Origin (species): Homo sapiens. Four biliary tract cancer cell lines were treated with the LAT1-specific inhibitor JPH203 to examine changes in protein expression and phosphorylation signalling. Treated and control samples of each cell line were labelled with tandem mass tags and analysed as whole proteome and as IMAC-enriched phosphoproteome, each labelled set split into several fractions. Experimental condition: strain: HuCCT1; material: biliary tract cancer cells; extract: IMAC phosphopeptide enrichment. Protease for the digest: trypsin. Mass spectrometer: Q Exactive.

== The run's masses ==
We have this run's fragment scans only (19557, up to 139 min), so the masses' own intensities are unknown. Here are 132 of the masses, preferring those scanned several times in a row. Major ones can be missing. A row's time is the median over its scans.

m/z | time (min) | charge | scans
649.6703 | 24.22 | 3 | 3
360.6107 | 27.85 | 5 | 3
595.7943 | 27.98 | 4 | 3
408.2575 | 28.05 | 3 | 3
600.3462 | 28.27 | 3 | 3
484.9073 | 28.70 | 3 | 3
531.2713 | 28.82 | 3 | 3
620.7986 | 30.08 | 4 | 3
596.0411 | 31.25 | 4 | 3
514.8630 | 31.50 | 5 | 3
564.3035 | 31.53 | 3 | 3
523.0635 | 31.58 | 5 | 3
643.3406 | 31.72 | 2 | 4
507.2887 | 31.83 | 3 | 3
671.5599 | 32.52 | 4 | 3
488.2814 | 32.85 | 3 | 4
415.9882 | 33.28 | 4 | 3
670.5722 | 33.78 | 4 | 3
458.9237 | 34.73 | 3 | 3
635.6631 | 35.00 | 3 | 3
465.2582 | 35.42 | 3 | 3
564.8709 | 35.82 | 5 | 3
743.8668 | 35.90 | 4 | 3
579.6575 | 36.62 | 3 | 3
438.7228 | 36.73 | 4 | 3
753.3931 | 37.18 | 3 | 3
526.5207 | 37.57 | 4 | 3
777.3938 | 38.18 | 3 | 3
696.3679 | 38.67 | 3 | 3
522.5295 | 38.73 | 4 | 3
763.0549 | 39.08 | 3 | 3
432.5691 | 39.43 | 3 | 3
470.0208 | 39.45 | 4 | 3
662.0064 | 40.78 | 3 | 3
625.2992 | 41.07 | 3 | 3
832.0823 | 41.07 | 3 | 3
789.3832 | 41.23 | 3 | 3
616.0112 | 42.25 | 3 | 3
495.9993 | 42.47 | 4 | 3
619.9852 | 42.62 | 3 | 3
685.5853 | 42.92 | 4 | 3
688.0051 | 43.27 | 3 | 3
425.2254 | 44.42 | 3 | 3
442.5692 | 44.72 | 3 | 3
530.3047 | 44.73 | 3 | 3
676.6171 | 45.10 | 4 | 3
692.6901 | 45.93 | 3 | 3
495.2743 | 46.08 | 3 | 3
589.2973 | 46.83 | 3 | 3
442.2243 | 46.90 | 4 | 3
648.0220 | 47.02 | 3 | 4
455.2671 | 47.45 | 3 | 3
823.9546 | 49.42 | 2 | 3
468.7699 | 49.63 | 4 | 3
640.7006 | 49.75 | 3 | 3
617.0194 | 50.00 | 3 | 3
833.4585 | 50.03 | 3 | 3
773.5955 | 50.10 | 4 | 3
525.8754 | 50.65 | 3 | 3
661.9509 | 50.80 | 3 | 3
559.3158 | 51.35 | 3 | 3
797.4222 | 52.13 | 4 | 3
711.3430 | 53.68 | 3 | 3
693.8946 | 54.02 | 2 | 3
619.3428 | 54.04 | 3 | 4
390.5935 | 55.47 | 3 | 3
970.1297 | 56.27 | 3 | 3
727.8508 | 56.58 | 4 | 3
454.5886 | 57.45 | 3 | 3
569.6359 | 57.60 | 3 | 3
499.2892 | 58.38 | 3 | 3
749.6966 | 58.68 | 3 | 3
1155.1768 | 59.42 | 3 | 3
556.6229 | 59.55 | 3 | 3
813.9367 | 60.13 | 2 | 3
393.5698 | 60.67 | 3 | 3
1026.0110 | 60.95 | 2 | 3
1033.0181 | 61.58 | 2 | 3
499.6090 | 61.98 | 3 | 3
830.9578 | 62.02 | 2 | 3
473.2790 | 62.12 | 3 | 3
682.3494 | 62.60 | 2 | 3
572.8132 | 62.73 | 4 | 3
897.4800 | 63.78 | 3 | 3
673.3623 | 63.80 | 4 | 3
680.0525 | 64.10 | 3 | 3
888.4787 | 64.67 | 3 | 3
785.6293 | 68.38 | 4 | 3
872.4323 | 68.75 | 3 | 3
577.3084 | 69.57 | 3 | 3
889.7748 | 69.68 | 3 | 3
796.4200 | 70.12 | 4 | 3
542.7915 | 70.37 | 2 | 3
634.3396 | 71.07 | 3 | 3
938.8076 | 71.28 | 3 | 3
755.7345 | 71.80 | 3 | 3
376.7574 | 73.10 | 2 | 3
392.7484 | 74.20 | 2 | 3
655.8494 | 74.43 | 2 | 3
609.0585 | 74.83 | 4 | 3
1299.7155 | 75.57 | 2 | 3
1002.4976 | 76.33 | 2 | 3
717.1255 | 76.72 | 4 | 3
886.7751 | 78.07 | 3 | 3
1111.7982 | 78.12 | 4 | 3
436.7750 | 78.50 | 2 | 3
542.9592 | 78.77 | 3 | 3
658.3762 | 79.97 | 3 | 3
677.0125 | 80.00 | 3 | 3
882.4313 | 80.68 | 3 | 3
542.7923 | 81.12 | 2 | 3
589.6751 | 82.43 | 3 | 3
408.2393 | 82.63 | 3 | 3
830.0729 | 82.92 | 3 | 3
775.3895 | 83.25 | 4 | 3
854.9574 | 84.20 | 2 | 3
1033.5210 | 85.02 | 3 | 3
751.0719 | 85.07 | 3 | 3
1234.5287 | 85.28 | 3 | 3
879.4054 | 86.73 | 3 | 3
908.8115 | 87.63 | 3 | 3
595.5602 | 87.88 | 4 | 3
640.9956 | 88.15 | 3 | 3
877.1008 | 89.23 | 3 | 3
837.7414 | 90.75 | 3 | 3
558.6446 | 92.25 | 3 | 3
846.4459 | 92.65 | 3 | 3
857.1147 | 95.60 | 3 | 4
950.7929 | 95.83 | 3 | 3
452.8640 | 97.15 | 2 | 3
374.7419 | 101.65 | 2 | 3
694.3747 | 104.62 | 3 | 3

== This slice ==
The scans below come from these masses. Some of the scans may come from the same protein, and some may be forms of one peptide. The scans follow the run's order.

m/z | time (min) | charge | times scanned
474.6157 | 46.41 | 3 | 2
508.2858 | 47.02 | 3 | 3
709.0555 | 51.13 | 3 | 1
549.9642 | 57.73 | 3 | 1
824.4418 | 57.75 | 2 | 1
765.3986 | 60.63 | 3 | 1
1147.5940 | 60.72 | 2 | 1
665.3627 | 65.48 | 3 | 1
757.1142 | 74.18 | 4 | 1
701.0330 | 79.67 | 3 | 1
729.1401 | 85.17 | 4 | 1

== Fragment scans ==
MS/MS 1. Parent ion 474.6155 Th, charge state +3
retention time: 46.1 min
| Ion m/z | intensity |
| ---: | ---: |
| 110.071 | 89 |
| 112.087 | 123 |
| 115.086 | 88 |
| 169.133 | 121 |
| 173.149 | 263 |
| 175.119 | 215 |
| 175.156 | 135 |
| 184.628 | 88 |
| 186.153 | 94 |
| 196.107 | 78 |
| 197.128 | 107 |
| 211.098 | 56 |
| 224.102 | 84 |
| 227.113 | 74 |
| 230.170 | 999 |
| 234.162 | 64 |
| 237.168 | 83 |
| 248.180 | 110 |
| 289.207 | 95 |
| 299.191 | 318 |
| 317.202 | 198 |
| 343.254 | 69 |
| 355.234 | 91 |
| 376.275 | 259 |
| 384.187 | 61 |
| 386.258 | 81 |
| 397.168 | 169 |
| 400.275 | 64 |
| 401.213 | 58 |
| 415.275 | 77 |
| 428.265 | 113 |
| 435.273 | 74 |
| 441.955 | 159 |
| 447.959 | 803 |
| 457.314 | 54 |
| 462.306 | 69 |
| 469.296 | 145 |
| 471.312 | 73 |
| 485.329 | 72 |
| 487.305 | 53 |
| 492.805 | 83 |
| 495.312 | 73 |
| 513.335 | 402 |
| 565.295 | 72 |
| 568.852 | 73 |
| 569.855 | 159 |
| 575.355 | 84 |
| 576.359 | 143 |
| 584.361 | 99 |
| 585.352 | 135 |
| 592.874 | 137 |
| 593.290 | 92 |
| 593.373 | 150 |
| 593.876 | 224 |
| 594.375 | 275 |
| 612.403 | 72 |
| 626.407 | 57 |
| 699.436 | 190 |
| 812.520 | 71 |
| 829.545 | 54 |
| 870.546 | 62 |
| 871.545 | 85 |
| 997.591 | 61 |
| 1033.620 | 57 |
Proposed peptides:
1) [TMT6plex]-S[Phospho]PVK[TMT6plex]TVPR (fairly confident, 85%)
Source protein: Protein TASOR 2 (TASOR2, Q5VWN6)
Peak identities: 175.12 = y1, 829.55 = y5, 415.28 = y5^2, 513.34 = y7^2, 397.17 = b1, 593.29 = b3, 812.52 = y5-NH3, 495.31 = b3-H3PO4, 565.30 = a3, 441.96 = p-H3PO4^3, 112.09 = imm(R-NH3), 230.17 = intact tag

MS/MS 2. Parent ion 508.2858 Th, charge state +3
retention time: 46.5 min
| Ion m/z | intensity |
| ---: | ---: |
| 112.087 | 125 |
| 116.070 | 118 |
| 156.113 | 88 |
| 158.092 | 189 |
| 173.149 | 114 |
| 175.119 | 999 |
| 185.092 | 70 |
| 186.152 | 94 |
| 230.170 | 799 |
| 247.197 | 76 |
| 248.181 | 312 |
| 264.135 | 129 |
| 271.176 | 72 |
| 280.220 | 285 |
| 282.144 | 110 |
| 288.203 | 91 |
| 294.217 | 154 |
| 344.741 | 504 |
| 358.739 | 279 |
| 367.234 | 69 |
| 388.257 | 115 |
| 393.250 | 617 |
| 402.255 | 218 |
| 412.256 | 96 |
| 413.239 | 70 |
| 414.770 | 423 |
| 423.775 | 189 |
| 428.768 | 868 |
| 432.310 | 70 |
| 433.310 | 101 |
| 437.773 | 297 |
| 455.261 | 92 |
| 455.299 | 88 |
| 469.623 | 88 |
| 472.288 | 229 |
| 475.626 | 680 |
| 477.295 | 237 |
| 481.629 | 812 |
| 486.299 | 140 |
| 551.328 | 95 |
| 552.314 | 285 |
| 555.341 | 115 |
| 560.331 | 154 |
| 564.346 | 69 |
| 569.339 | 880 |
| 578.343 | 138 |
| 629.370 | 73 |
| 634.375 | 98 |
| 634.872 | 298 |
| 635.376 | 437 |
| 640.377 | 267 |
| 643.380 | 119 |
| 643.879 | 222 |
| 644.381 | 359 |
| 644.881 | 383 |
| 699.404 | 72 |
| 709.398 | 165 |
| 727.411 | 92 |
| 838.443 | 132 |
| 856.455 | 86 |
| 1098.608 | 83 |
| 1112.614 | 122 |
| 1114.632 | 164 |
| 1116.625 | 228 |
Proposed peptides:
1) [TMT6plex]-K[TMT6plex]ES[Phospho]APPSLR (confident, 99%)
Source protein: Histone deacetylase 7 (HDAC7, Q8WUI4)
Peak identities: 175.12 = y1, 288.20 = y2, 472.29 = y4, 569.34 = y5, 640.38 = y6, 294.22 = b1^2, 358.74 = b2^2, 158.09 = y1-NH3, 271.18 = y2-NH3, 455.26 = y4-NH3, 551.33 = y5-H2O, 552.31 = y5-NH3, 709.40 = y7-H3PO4, 838.44 = y8-H3PO4, 393.25 = b3-H3PO4^2, 428.77 = b4-H3PO4^2, 477.30 = b5-H3PO4^2, 475.63 = p-H3PO4^3, 185.09 = PS internal, 264.14 = PPS-H2O internal, 282.14 = PPS internal, 112.09 = imm(R-NH3), 230.17 = intact tag

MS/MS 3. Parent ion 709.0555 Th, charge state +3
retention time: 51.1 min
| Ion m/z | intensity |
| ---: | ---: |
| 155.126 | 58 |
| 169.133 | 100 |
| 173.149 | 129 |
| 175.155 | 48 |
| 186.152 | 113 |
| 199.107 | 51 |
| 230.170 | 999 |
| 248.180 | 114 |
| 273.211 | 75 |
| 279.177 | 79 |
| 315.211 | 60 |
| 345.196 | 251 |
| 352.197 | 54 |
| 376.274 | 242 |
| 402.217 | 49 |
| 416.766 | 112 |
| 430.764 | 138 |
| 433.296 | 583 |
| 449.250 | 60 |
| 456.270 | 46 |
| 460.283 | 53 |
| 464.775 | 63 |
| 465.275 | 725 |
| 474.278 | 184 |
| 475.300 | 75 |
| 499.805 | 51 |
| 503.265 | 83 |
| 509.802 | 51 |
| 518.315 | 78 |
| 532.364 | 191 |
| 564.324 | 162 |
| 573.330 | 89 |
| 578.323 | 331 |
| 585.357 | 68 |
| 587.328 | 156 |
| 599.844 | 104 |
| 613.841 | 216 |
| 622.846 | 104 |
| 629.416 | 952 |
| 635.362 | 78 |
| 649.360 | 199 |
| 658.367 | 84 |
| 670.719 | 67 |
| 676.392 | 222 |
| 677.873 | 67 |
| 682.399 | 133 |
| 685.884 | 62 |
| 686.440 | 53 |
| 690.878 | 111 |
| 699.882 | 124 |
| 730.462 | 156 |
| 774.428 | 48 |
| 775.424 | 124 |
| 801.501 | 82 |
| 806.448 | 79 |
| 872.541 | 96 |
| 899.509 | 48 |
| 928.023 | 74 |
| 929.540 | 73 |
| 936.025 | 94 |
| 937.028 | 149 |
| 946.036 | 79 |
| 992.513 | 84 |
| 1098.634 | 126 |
Proposed peptides:
1) [TMT6plex]-N[Deamidated]GT[Phospho]K[TMT6plex]SPEAATPVGK[TMT6plex] (fairly confident, 90%)
Source protein: Protein TASOR 2 (TASOR2, Q5VWN6)
Peak identities: 376.27 = y1, 433.30 = y2, 532.36 = y3, 629.42 = y4, 315.21 = y4^2, 730.46 = y5, 801.50 = y6, 872.54 = y7, 1098.63 = y9, 345.20 = b1, 402.22 = b2, 929.54 = b5-H3PO4, 465.28 = b5-H3PO4^2, 578.32 = b7-H3PO4^2, 613.84 = b8-H3PO4^2, 649.36 = b9-H3PO4^2, 699.88 = b10-H3PO4^2, 676.39 = p-H3PO4^3, 199.11 = TP internal, 230.17 = intact tag

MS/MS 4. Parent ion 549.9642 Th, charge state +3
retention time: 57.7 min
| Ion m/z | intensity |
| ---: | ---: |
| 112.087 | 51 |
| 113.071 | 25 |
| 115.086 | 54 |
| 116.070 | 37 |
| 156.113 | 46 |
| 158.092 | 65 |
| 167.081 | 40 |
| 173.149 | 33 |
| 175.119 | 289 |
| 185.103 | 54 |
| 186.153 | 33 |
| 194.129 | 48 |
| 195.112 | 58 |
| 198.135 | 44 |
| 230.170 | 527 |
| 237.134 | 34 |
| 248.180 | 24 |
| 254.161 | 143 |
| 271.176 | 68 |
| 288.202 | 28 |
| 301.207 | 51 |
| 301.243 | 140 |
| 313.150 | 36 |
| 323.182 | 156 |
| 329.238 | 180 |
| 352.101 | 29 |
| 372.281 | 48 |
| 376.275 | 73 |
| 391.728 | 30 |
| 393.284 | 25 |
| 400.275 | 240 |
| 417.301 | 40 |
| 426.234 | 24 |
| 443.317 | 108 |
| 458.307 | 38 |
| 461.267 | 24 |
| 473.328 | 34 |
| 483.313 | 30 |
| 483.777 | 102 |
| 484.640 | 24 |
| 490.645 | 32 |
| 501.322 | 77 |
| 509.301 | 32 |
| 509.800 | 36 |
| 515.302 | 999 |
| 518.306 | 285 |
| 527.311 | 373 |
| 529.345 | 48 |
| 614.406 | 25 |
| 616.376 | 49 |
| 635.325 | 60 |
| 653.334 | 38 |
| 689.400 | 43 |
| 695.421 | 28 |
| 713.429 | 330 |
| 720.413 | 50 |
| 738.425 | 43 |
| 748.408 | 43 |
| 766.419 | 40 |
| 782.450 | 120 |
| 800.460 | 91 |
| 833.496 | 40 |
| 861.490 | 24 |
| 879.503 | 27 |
Proposed peptides:
1) [TMT6plex]-VADPRS[Phospho]PSAGILR (confident, 99%)
Source protein: Cell division cycle-associated protein 3 (CDCA3, Q99618)
Peak identities: 175.12 = y1, 288.20 = y2, 458.31 = y4, 529.35 = y5, 616.38 = y6, 713.43 = y7, 329.24 = b1, 400.28 = b2, 515.30 = b3, 158.09 = y1-NH3, 271.18 = y2-NH3, 695.42 = y7-H2O, 782.45 = y8-H3PO4, 391.73 = y8-H3PO4^2, 518.31 = y10-H3PO4^2, 301.24 = a1, 372.28 = a2, 254.16 = PR internal, 313.15 = PSAG internal, 426.23 = PSAGI internal, 112.09 = imm(R-NH3), 230.17 = intact tag

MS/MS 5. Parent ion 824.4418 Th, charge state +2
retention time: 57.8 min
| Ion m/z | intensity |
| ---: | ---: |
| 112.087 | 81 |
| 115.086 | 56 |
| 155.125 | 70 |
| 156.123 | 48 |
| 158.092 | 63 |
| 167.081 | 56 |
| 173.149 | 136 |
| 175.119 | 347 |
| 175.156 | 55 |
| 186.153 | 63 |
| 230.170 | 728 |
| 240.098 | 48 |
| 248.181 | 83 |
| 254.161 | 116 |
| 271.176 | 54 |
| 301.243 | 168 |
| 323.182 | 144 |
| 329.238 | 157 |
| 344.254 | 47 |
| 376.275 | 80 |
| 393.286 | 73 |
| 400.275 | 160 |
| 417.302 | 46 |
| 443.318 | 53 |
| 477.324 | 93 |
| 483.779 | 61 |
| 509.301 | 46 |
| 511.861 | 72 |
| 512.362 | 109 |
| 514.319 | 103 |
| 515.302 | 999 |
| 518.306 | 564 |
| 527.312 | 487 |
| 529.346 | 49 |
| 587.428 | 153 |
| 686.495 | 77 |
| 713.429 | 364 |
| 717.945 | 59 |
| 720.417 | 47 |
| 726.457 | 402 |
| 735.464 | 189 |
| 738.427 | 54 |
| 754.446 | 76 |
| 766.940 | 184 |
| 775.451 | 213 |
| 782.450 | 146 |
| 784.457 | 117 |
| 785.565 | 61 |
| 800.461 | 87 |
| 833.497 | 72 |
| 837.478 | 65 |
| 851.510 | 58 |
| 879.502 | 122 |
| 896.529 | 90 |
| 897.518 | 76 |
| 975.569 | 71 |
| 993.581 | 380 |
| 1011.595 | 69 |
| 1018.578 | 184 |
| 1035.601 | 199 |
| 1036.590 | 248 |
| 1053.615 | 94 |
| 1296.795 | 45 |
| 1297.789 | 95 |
The same neutral mass as scan 4, in a different charge state and at about the same time. Recurring here: that scan's b1, b2, b3, y1, y5 and y7.
Proposed peptides:
1) [TMT6plex]-VADPRS[Phospho]PSAGILR (confident, 99%)
Source protein: Cell division cycle-associated protein 3 (CDCA3, Q99618)
Peak identities: 175.12 = y1, 529.35 = y5, 713.43 = y7, 329.24 = b1, 400.28 = b2, 515.30 = b3, 158.09 = y1-NH3, 271.18 = y2-NH3, 782.45 = y8-H3PO4, 1035.60 = y10-H3PO4, 518.31 = y10-H3PO4^2, 837.48 = b6-H3PO4, 301.24 = a1, 775.45 = p-H3PO4^2, 112.09 = imm(R-NH3), 230.17 = intact tag

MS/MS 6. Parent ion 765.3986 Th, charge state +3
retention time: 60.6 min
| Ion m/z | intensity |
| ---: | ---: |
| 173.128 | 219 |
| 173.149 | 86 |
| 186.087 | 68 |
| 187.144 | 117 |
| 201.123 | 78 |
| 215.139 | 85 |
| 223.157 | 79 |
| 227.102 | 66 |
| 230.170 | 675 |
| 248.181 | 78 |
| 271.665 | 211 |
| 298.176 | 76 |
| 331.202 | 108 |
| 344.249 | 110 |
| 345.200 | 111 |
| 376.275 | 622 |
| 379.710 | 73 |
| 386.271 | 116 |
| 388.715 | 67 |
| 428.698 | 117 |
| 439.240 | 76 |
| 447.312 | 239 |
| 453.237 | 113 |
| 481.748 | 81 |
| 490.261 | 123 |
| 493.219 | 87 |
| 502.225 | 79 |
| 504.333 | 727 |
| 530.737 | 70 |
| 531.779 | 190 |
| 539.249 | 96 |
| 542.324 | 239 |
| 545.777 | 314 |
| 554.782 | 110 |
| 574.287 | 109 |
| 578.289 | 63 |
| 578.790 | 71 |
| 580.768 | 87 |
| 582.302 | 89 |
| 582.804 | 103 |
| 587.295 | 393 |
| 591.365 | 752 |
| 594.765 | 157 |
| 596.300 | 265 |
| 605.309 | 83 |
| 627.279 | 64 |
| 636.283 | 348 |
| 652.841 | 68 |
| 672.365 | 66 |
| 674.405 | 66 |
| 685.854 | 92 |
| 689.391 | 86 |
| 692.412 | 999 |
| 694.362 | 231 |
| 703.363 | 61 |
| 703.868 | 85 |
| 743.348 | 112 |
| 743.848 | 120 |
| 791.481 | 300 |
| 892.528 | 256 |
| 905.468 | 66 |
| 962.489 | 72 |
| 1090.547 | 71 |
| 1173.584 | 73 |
Proposed peptides:
1) [TMT6plex]-RSS[Phospho]FSEGQTLTVTSGAK[TMT6plex] (tentative, 60%)
2) [TMT6plex]-RS[Phospho]SFSEGQTLTVTSGAK[TMT6plex] (doubtful, 35%)
Too few site-determining ions to place the modification firmly.
Source protein: Run domain Beclin-1-interacting and cysteine-rich domain-containing protein (RUBCN, Q92622)
Peak identities for the leading candidate: 376.28 = y1, 447.31 = y2, 504.33 = y3, 591.37 = y4, 692.41 = y5, 791.48 = y6, 892.53 = y7, 386.27 = b1, 502.23 = b6^2, 530.74 = b7^2, 594.77 = b8^2, 674.41 = y5-H2O, 542.32 = b3-H3PO4, 271.67 = b3-H3PO4^2, 689.39 = b4-H3PO4, 345.20 = b4-H3PO4^2, 388.72 = b5-H3PO4^2, 428.70 = b5-H2O^2, 905.47 = b6-H3PO4, 453.24 = b6-H3PO4^2, 493.22 = b6-H2O^2, 962.49 = b7-H3PO4, 481.75 = b7-H3PO4^2, 1090.55 = b8-H3PO4, 545.78 = b8-H3PO4^2, 596.30 = b9-H3PO4^2, 636.28 = b9-H2O^2, 652.84 = b10-H3PO4^2, 703.36 = b11-H3PO4^2, 743.35 = b11-H2O^2, 743.85 = b11-NH3^2, 173.13 = TV-CO internal, 186.09 = GQ internal, 187.14 = TL-CO internal, 201.12 = TV internal, 215.14 = TL internal, 230.17 = intact tag, 703.87 = b11-H3PO4^2 iso1

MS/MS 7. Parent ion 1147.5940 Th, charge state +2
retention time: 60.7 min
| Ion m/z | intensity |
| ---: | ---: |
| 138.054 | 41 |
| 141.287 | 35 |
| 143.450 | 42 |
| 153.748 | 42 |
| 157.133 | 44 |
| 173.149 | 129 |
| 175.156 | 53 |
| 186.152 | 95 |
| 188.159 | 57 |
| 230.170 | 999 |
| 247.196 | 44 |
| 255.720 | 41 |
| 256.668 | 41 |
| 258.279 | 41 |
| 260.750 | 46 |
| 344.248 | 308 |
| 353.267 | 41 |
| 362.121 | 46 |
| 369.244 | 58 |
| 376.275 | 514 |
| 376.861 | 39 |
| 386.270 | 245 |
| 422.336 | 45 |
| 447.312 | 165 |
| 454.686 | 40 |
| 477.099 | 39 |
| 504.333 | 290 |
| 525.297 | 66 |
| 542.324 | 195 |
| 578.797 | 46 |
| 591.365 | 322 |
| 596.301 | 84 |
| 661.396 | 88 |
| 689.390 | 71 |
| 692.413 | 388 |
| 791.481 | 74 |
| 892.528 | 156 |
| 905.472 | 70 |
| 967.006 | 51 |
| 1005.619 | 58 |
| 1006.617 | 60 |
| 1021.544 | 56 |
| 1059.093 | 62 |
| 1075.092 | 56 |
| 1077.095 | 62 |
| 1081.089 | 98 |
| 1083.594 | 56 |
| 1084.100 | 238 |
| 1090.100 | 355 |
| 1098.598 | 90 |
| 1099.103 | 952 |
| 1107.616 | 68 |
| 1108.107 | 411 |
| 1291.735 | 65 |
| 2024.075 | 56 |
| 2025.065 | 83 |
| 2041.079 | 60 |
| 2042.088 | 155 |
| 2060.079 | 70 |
Proposed peptides:
1) [TMT6plex]-RSS[Phospho]FSEGQTLTVTSGAK[TMT6plex] (tentative, 50%)
2) [TMT6plex]-RS[Phospho]SFSEGQTLTVTSGAK[TMT6plex] (doubtful, 25%)
3) [TMT6plex]-RSSFS[Phospho]EGQTLTVTSGAK[TMT6plex] (doubtful, 20%)
Too few site-determining ions to place the modification firmly.
Source protein: Run domain Beclin-1-interacting and cysteine-rich domain-containing protein (RUBCN, Q92622)
Peak identities for the leading candidate: 376.28 = y1, 447.31 = y2, 504.33 = y3, 591.37 = y4, 692.41 = y5, 791.48 = y6, 892.53 = y7, 1005.62 = y8, 1291.74 = y11, 386.27 = b1, 542.32 = b3-H3PO4, 689.39 = b4-H3PO4, 905.47 = b6-H3PO4, 596.30 = b9-H3PO4^2, 1098.60 = p-H3PO4^2, 230.17 = intact tag, 1006.62 = y8 iso1

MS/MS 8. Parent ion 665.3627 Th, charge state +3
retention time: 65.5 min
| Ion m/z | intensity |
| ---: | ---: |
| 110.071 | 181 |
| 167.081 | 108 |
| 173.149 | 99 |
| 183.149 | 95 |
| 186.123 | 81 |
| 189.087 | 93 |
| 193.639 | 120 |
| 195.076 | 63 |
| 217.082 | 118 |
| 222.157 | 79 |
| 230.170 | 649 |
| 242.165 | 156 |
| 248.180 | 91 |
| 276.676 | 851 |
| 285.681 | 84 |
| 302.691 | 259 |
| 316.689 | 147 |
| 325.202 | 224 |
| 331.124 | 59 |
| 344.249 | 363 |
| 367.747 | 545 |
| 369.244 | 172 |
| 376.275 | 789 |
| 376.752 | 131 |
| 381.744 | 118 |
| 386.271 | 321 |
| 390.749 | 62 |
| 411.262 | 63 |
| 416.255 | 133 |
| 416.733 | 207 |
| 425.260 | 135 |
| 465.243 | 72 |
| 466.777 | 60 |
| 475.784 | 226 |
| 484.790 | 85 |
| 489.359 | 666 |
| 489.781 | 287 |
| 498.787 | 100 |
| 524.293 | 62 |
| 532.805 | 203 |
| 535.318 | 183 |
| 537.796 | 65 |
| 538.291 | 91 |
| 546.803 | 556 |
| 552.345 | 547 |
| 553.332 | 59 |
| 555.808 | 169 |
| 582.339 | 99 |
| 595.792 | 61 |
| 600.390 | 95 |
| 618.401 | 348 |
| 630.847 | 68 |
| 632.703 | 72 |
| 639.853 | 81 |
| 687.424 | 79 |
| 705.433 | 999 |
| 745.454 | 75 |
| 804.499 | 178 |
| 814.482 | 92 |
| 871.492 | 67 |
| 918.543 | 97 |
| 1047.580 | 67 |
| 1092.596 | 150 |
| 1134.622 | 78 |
Proposed peptides:
1) [TMT6plex]-RPS[Phospho]PLSENVSELK[TMT6plex] (confident, 99%)
Source protein: Cell division cycle-associated protein 3 (CDCA3, Q99618)
Peak identities: 376.28 = y1, 489.36 = y2, 618.40 = y3, 705.43 = y4, 804.50 = y5, 918.54 = y6, 1047.58 = y7, 524.29 = y7^2, 1134.62 = y8, 386.27 = b1, 193.64 = b1^2, 242.17 = b2^2, 595.79 = b8^2, 600.39 = y3-H2O, 687.42 = y4-H2O, 552.35 = b3-H3PO4, 276.68 = b3-H3PO4^2, 325.20 = b4-H3PO4^2, 381.74 = b5-H3PO4^2, 425.26 = b6-H3PO4^2, 465.24 = b6-H2O^2, 489.78 = b7-H3PO4^2, 1092.60 = b8-H3PO4, 546.80 = b8-H3PO4^2, 639.85 = b10-H3PO4^2, 632.70 = p-H3PO4^3, 189.09 = SE-CO internal, 217.08 = SE internal, 331.12 = SEN internal, 230.17 = intact tag

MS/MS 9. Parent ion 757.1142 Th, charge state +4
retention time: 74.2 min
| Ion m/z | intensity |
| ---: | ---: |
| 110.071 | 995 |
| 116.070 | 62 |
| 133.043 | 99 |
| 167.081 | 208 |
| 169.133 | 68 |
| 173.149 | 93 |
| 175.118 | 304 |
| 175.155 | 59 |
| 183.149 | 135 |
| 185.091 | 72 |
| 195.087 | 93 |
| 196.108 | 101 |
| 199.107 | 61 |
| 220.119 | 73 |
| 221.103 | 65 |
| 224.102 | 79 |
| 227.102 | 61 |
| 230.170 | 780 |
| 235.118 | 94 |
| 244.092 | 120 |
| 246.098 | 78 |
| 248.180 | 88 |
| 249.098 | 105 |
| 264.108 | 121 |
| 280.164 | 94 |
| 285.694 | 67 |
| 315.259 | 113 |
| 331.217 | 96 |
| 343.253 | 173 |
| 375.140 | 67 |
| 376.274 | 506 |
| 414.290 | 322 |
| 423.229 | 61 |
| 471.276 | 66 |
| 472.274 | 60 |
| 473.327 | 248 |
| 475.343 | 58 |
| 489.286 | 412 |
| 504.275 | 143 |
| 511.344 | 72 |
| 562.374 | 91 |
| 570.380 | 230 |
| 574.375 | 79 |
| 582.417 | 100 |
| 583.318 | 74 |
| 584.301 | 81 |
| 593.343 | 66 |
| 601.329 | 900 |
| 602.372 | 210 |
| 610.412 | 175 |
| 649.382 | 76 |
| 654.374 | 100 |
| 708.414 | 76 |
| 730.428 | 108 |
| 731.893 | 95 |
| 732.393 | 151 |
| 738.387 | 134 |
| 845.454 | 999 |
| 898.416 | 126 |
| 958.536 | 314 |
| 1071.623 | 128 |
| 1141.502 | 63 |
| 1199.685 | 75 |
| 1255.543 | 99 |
Proposed peptides:
1) [TMT6plex]-TGTLQDLIQHGS[Phospho]PINNEC[Carbamidomethyl]HPSLER (confident, 99%)
Source protein: Protein TASOR 2 (TASOR2, Q5VWN6)
Peak identities: 175.12 = y1, 504.28 = y4, 601.33 = y5, 738.39 = y6, 898.42 = y7, 1141.50 = y9, 1255.54 = y10, 331.22 = b1, 489.29 = b3, 602.37 = b4, 730.43 = b5, 845.45 = b6, 958.54 = b7, 1071.62 = b8, 1199.69 = b9, 583.32 = y5-H2O, 584.30 = y5-NH3, 471.28 = b3-H2O, 731.89 = b12-H3PO4^2, 574.38 = a4, 167.08 = PS-H2O internal, 185.09 = PS internal, 195.09 = HG internal, 235.12 = HP internal, 244.09 = QD internal, 110.07 = imm(H), 133.04 = imm(C(cam)), 230.17 = intact tag, 732.39 = b12-H3PO4^2 iso1

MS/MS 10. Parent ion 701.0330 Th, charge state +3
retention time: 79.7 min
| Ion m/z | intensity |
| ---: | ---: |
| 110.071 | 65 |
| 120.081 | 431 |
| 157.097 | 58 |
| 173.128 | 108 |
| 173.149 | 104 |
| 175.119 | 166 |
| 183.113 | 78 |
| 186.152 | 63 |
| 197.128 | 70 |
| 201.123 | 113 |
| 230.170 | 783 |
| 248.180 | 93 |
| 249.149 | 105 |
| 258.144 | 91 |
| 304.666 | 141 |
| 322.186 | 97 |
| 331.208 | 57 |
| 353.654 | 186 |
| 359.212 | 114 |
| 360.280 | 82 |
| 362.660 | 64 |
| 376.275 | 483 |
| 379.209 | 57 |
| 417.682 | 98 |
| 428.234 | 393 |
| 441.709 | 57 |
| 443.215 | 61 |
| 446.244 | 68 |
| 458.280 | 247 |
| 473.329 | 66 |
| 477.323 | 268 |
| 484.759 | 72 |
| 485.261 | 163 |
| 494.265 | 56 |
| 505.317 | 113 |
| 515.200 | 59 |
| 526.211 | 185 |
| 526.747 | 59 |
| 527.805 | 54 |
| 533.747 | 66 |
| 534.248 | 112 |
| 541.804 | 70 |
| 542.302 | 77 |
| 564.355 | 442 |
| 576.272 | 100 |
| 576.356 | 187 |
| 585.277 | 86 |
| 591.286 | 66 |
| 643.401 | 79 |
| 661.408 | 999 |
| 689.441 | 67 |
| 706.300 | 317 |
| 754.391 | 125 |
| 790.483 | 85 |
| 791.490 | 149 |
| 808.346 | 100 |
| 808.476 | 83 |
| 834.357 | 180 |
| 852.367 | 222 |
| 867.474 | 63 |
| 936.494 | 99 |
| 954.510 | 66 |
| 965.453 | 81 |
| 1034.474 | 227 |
Proposed peptides:
1) [TMT6plex]-ES[Phospho]PTQISIGAFPSTK[TMT6plex] (fairly confident, 90%)
Source protein: Protein TASOR 2 (TASOR2, Q5VWN6)
Peak identities: 376.28 = y1, 477.32 = y2, 564.36 = y3, 661.41 = y4, 331.21 = y4^2, 808.48 = y5, 359.21 = b1, 526.21 = b2, 852.37 = b5, 965.45 = b6, 643.40 = y4-H2O, 428.23 = b2-H3PO4, 706.30 = b4-H2O, 754.39 = b5-H3PO4, 834.36 = b5-H2O, 867.47 = b6-H3PO4, 954.51 = b7-H3PO4, 1034.47 = b7-H2O, 173.13 = IS-CO internal, 183.11 = IS-H2O internal, 201.12 = IS internal, 258.14 = SIG internal, 120.08 = imm(F), 230.17 = intact tag

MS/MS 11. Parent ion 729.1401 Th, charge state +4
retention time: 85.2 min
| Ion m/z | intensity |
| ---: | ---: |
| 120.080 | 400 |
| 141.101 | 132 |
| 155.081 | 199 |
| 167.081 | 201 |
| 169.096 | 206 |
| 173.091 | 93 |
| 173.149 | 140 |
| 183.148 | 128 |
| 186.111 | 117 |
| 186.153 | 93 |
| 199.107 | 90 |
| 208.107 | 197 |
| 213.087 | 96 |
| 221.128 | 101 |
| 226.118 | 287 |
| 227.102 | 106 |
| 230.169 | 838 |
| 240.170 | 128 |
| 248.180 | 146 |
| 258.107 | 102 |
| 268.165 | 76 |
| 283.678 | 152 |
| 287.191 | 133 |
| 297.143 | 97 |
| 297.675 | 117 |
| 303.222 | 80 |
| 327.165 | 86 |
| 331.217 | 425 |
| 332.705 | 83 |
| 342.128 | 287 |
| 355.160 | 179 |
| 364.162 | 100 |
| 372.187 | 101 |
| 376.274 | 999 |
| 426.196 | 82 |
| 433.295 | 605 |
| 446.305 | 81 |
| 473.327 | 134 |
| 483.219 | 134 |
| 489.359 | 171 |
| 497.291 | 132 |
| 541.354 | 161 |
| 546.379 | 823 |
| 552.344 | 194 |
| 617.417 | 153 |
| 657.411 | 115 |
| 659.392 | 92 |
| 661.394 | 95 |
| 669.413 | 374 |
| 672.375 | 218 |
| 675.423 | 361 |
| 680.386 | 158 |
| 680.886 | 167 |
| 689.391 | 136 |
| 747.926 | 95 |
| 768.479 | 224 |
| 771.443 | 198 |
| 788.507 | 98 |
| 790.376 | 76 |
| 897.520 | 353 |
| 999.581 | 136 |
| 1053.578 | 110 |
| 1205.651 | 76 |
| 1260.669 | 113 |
Proposed peptides:
1) [TMT6plex]-TPIQVESS[Phospho]PQPGLPAGEQLEGLK[TMT6plex] (leaning, 80%)
2) [TMT6plex]-TPIQVES[Phospho]SPQPGLPAGEQLEGLK[TMT6plex] (doubtful, 15%)
Too few site-determining ions to place the modification firmly.
Source protein: Cell division cycle-associated protein 3 (CDCA3, Q99618)
Peak identities for the leading candidate: 376.27 = y1, 489.36 = y2, 546.38 = y3, 675.42 = y4, 788.51 = y5, 331.22 = b1, 541.35 = b3, 669.41 = b4, 768.48 = b5, 897.52 = b6, 657.41 = y4-H2O, 1053.58 = b8-H3PO4, 303.22 = a1, 226.12 = PAG internal, 258.11 = AGE internal, 268.17 = PGL internal, 355.16 = PAGE internal, 483.22 = PAGEQ internal, 230.17 = intact tag

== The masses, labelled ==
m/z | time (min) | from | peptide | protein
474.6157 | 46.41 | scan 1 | [TMT6plex]-S[Phospho]PVK[TMT6plex]TVPR | TASOR2
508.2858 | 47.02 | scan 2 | [TMT6plex]-K[TMT6plex]ES[Phospho]APPSLR | HDAC7
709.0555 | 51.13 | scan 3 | [TMT6plex]-N[Deamidated]GT[Phospho]K[TMT6plex]SPEAATPVGK[TMT6plex] | TASOR2
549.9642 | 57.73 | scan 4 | [TMT6plex]-VADPRS[Phospho]PSAGILR | CDCA3
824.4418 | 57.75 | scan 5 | [TMT6plex]-VADPRS[Phospho]PSAGILR | CDCA3
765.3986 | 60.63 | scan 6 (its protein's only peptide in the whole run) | [TMT6plex]-RSS[Phospho]FSEGQTLTVTSGAK[TMT6plex] (site uncertain) | RUBCN (rests on one peptide)
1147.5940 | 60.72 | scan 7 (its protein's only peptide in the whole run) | [TMT6plex]-RSS[Phospho]FSEGQTLTVTSGAK[TMT6plex] (site uncertain) | RUBCN (rests on one peptide)
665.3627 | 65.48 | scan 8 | [TMT6plex]-RPS[Phospho]PLSENVSELK[TMT6plex] | CDCA3
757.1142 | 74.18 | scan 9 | [TMT6plex]-TGTLQDLIQHGS[Phospho]PINNEC[Carbamidomethyl]HPSLER | TASOR2
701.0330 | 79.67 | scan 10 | [TMT6plex]-ES[Phospho]PTQISIGAFPSTK[TMT6plex] | TASOR2
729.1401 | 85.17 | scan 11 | [TMT6plex]-TPIQVESS[Phospho]PQPGLPAGEQLEGLK[TMT6plex] (site uncertain) | CDCA3

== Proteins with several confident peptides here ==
- Scans 1, 3, 9 and 10: 4 peptides of Protein TASOR 2 (TASOR2, Q5VWN6). These scans cover residues 444-451, 681-694, 1014-1037 and 2008-2022 of its 2430 residues.
- Scans 4, 5, 8 and 11: 3 peptides of Cell division cycle-associated protein 3 (CDCA3, Q99618). These scans cover residues 24-59 and 220-232 of its 268 residues.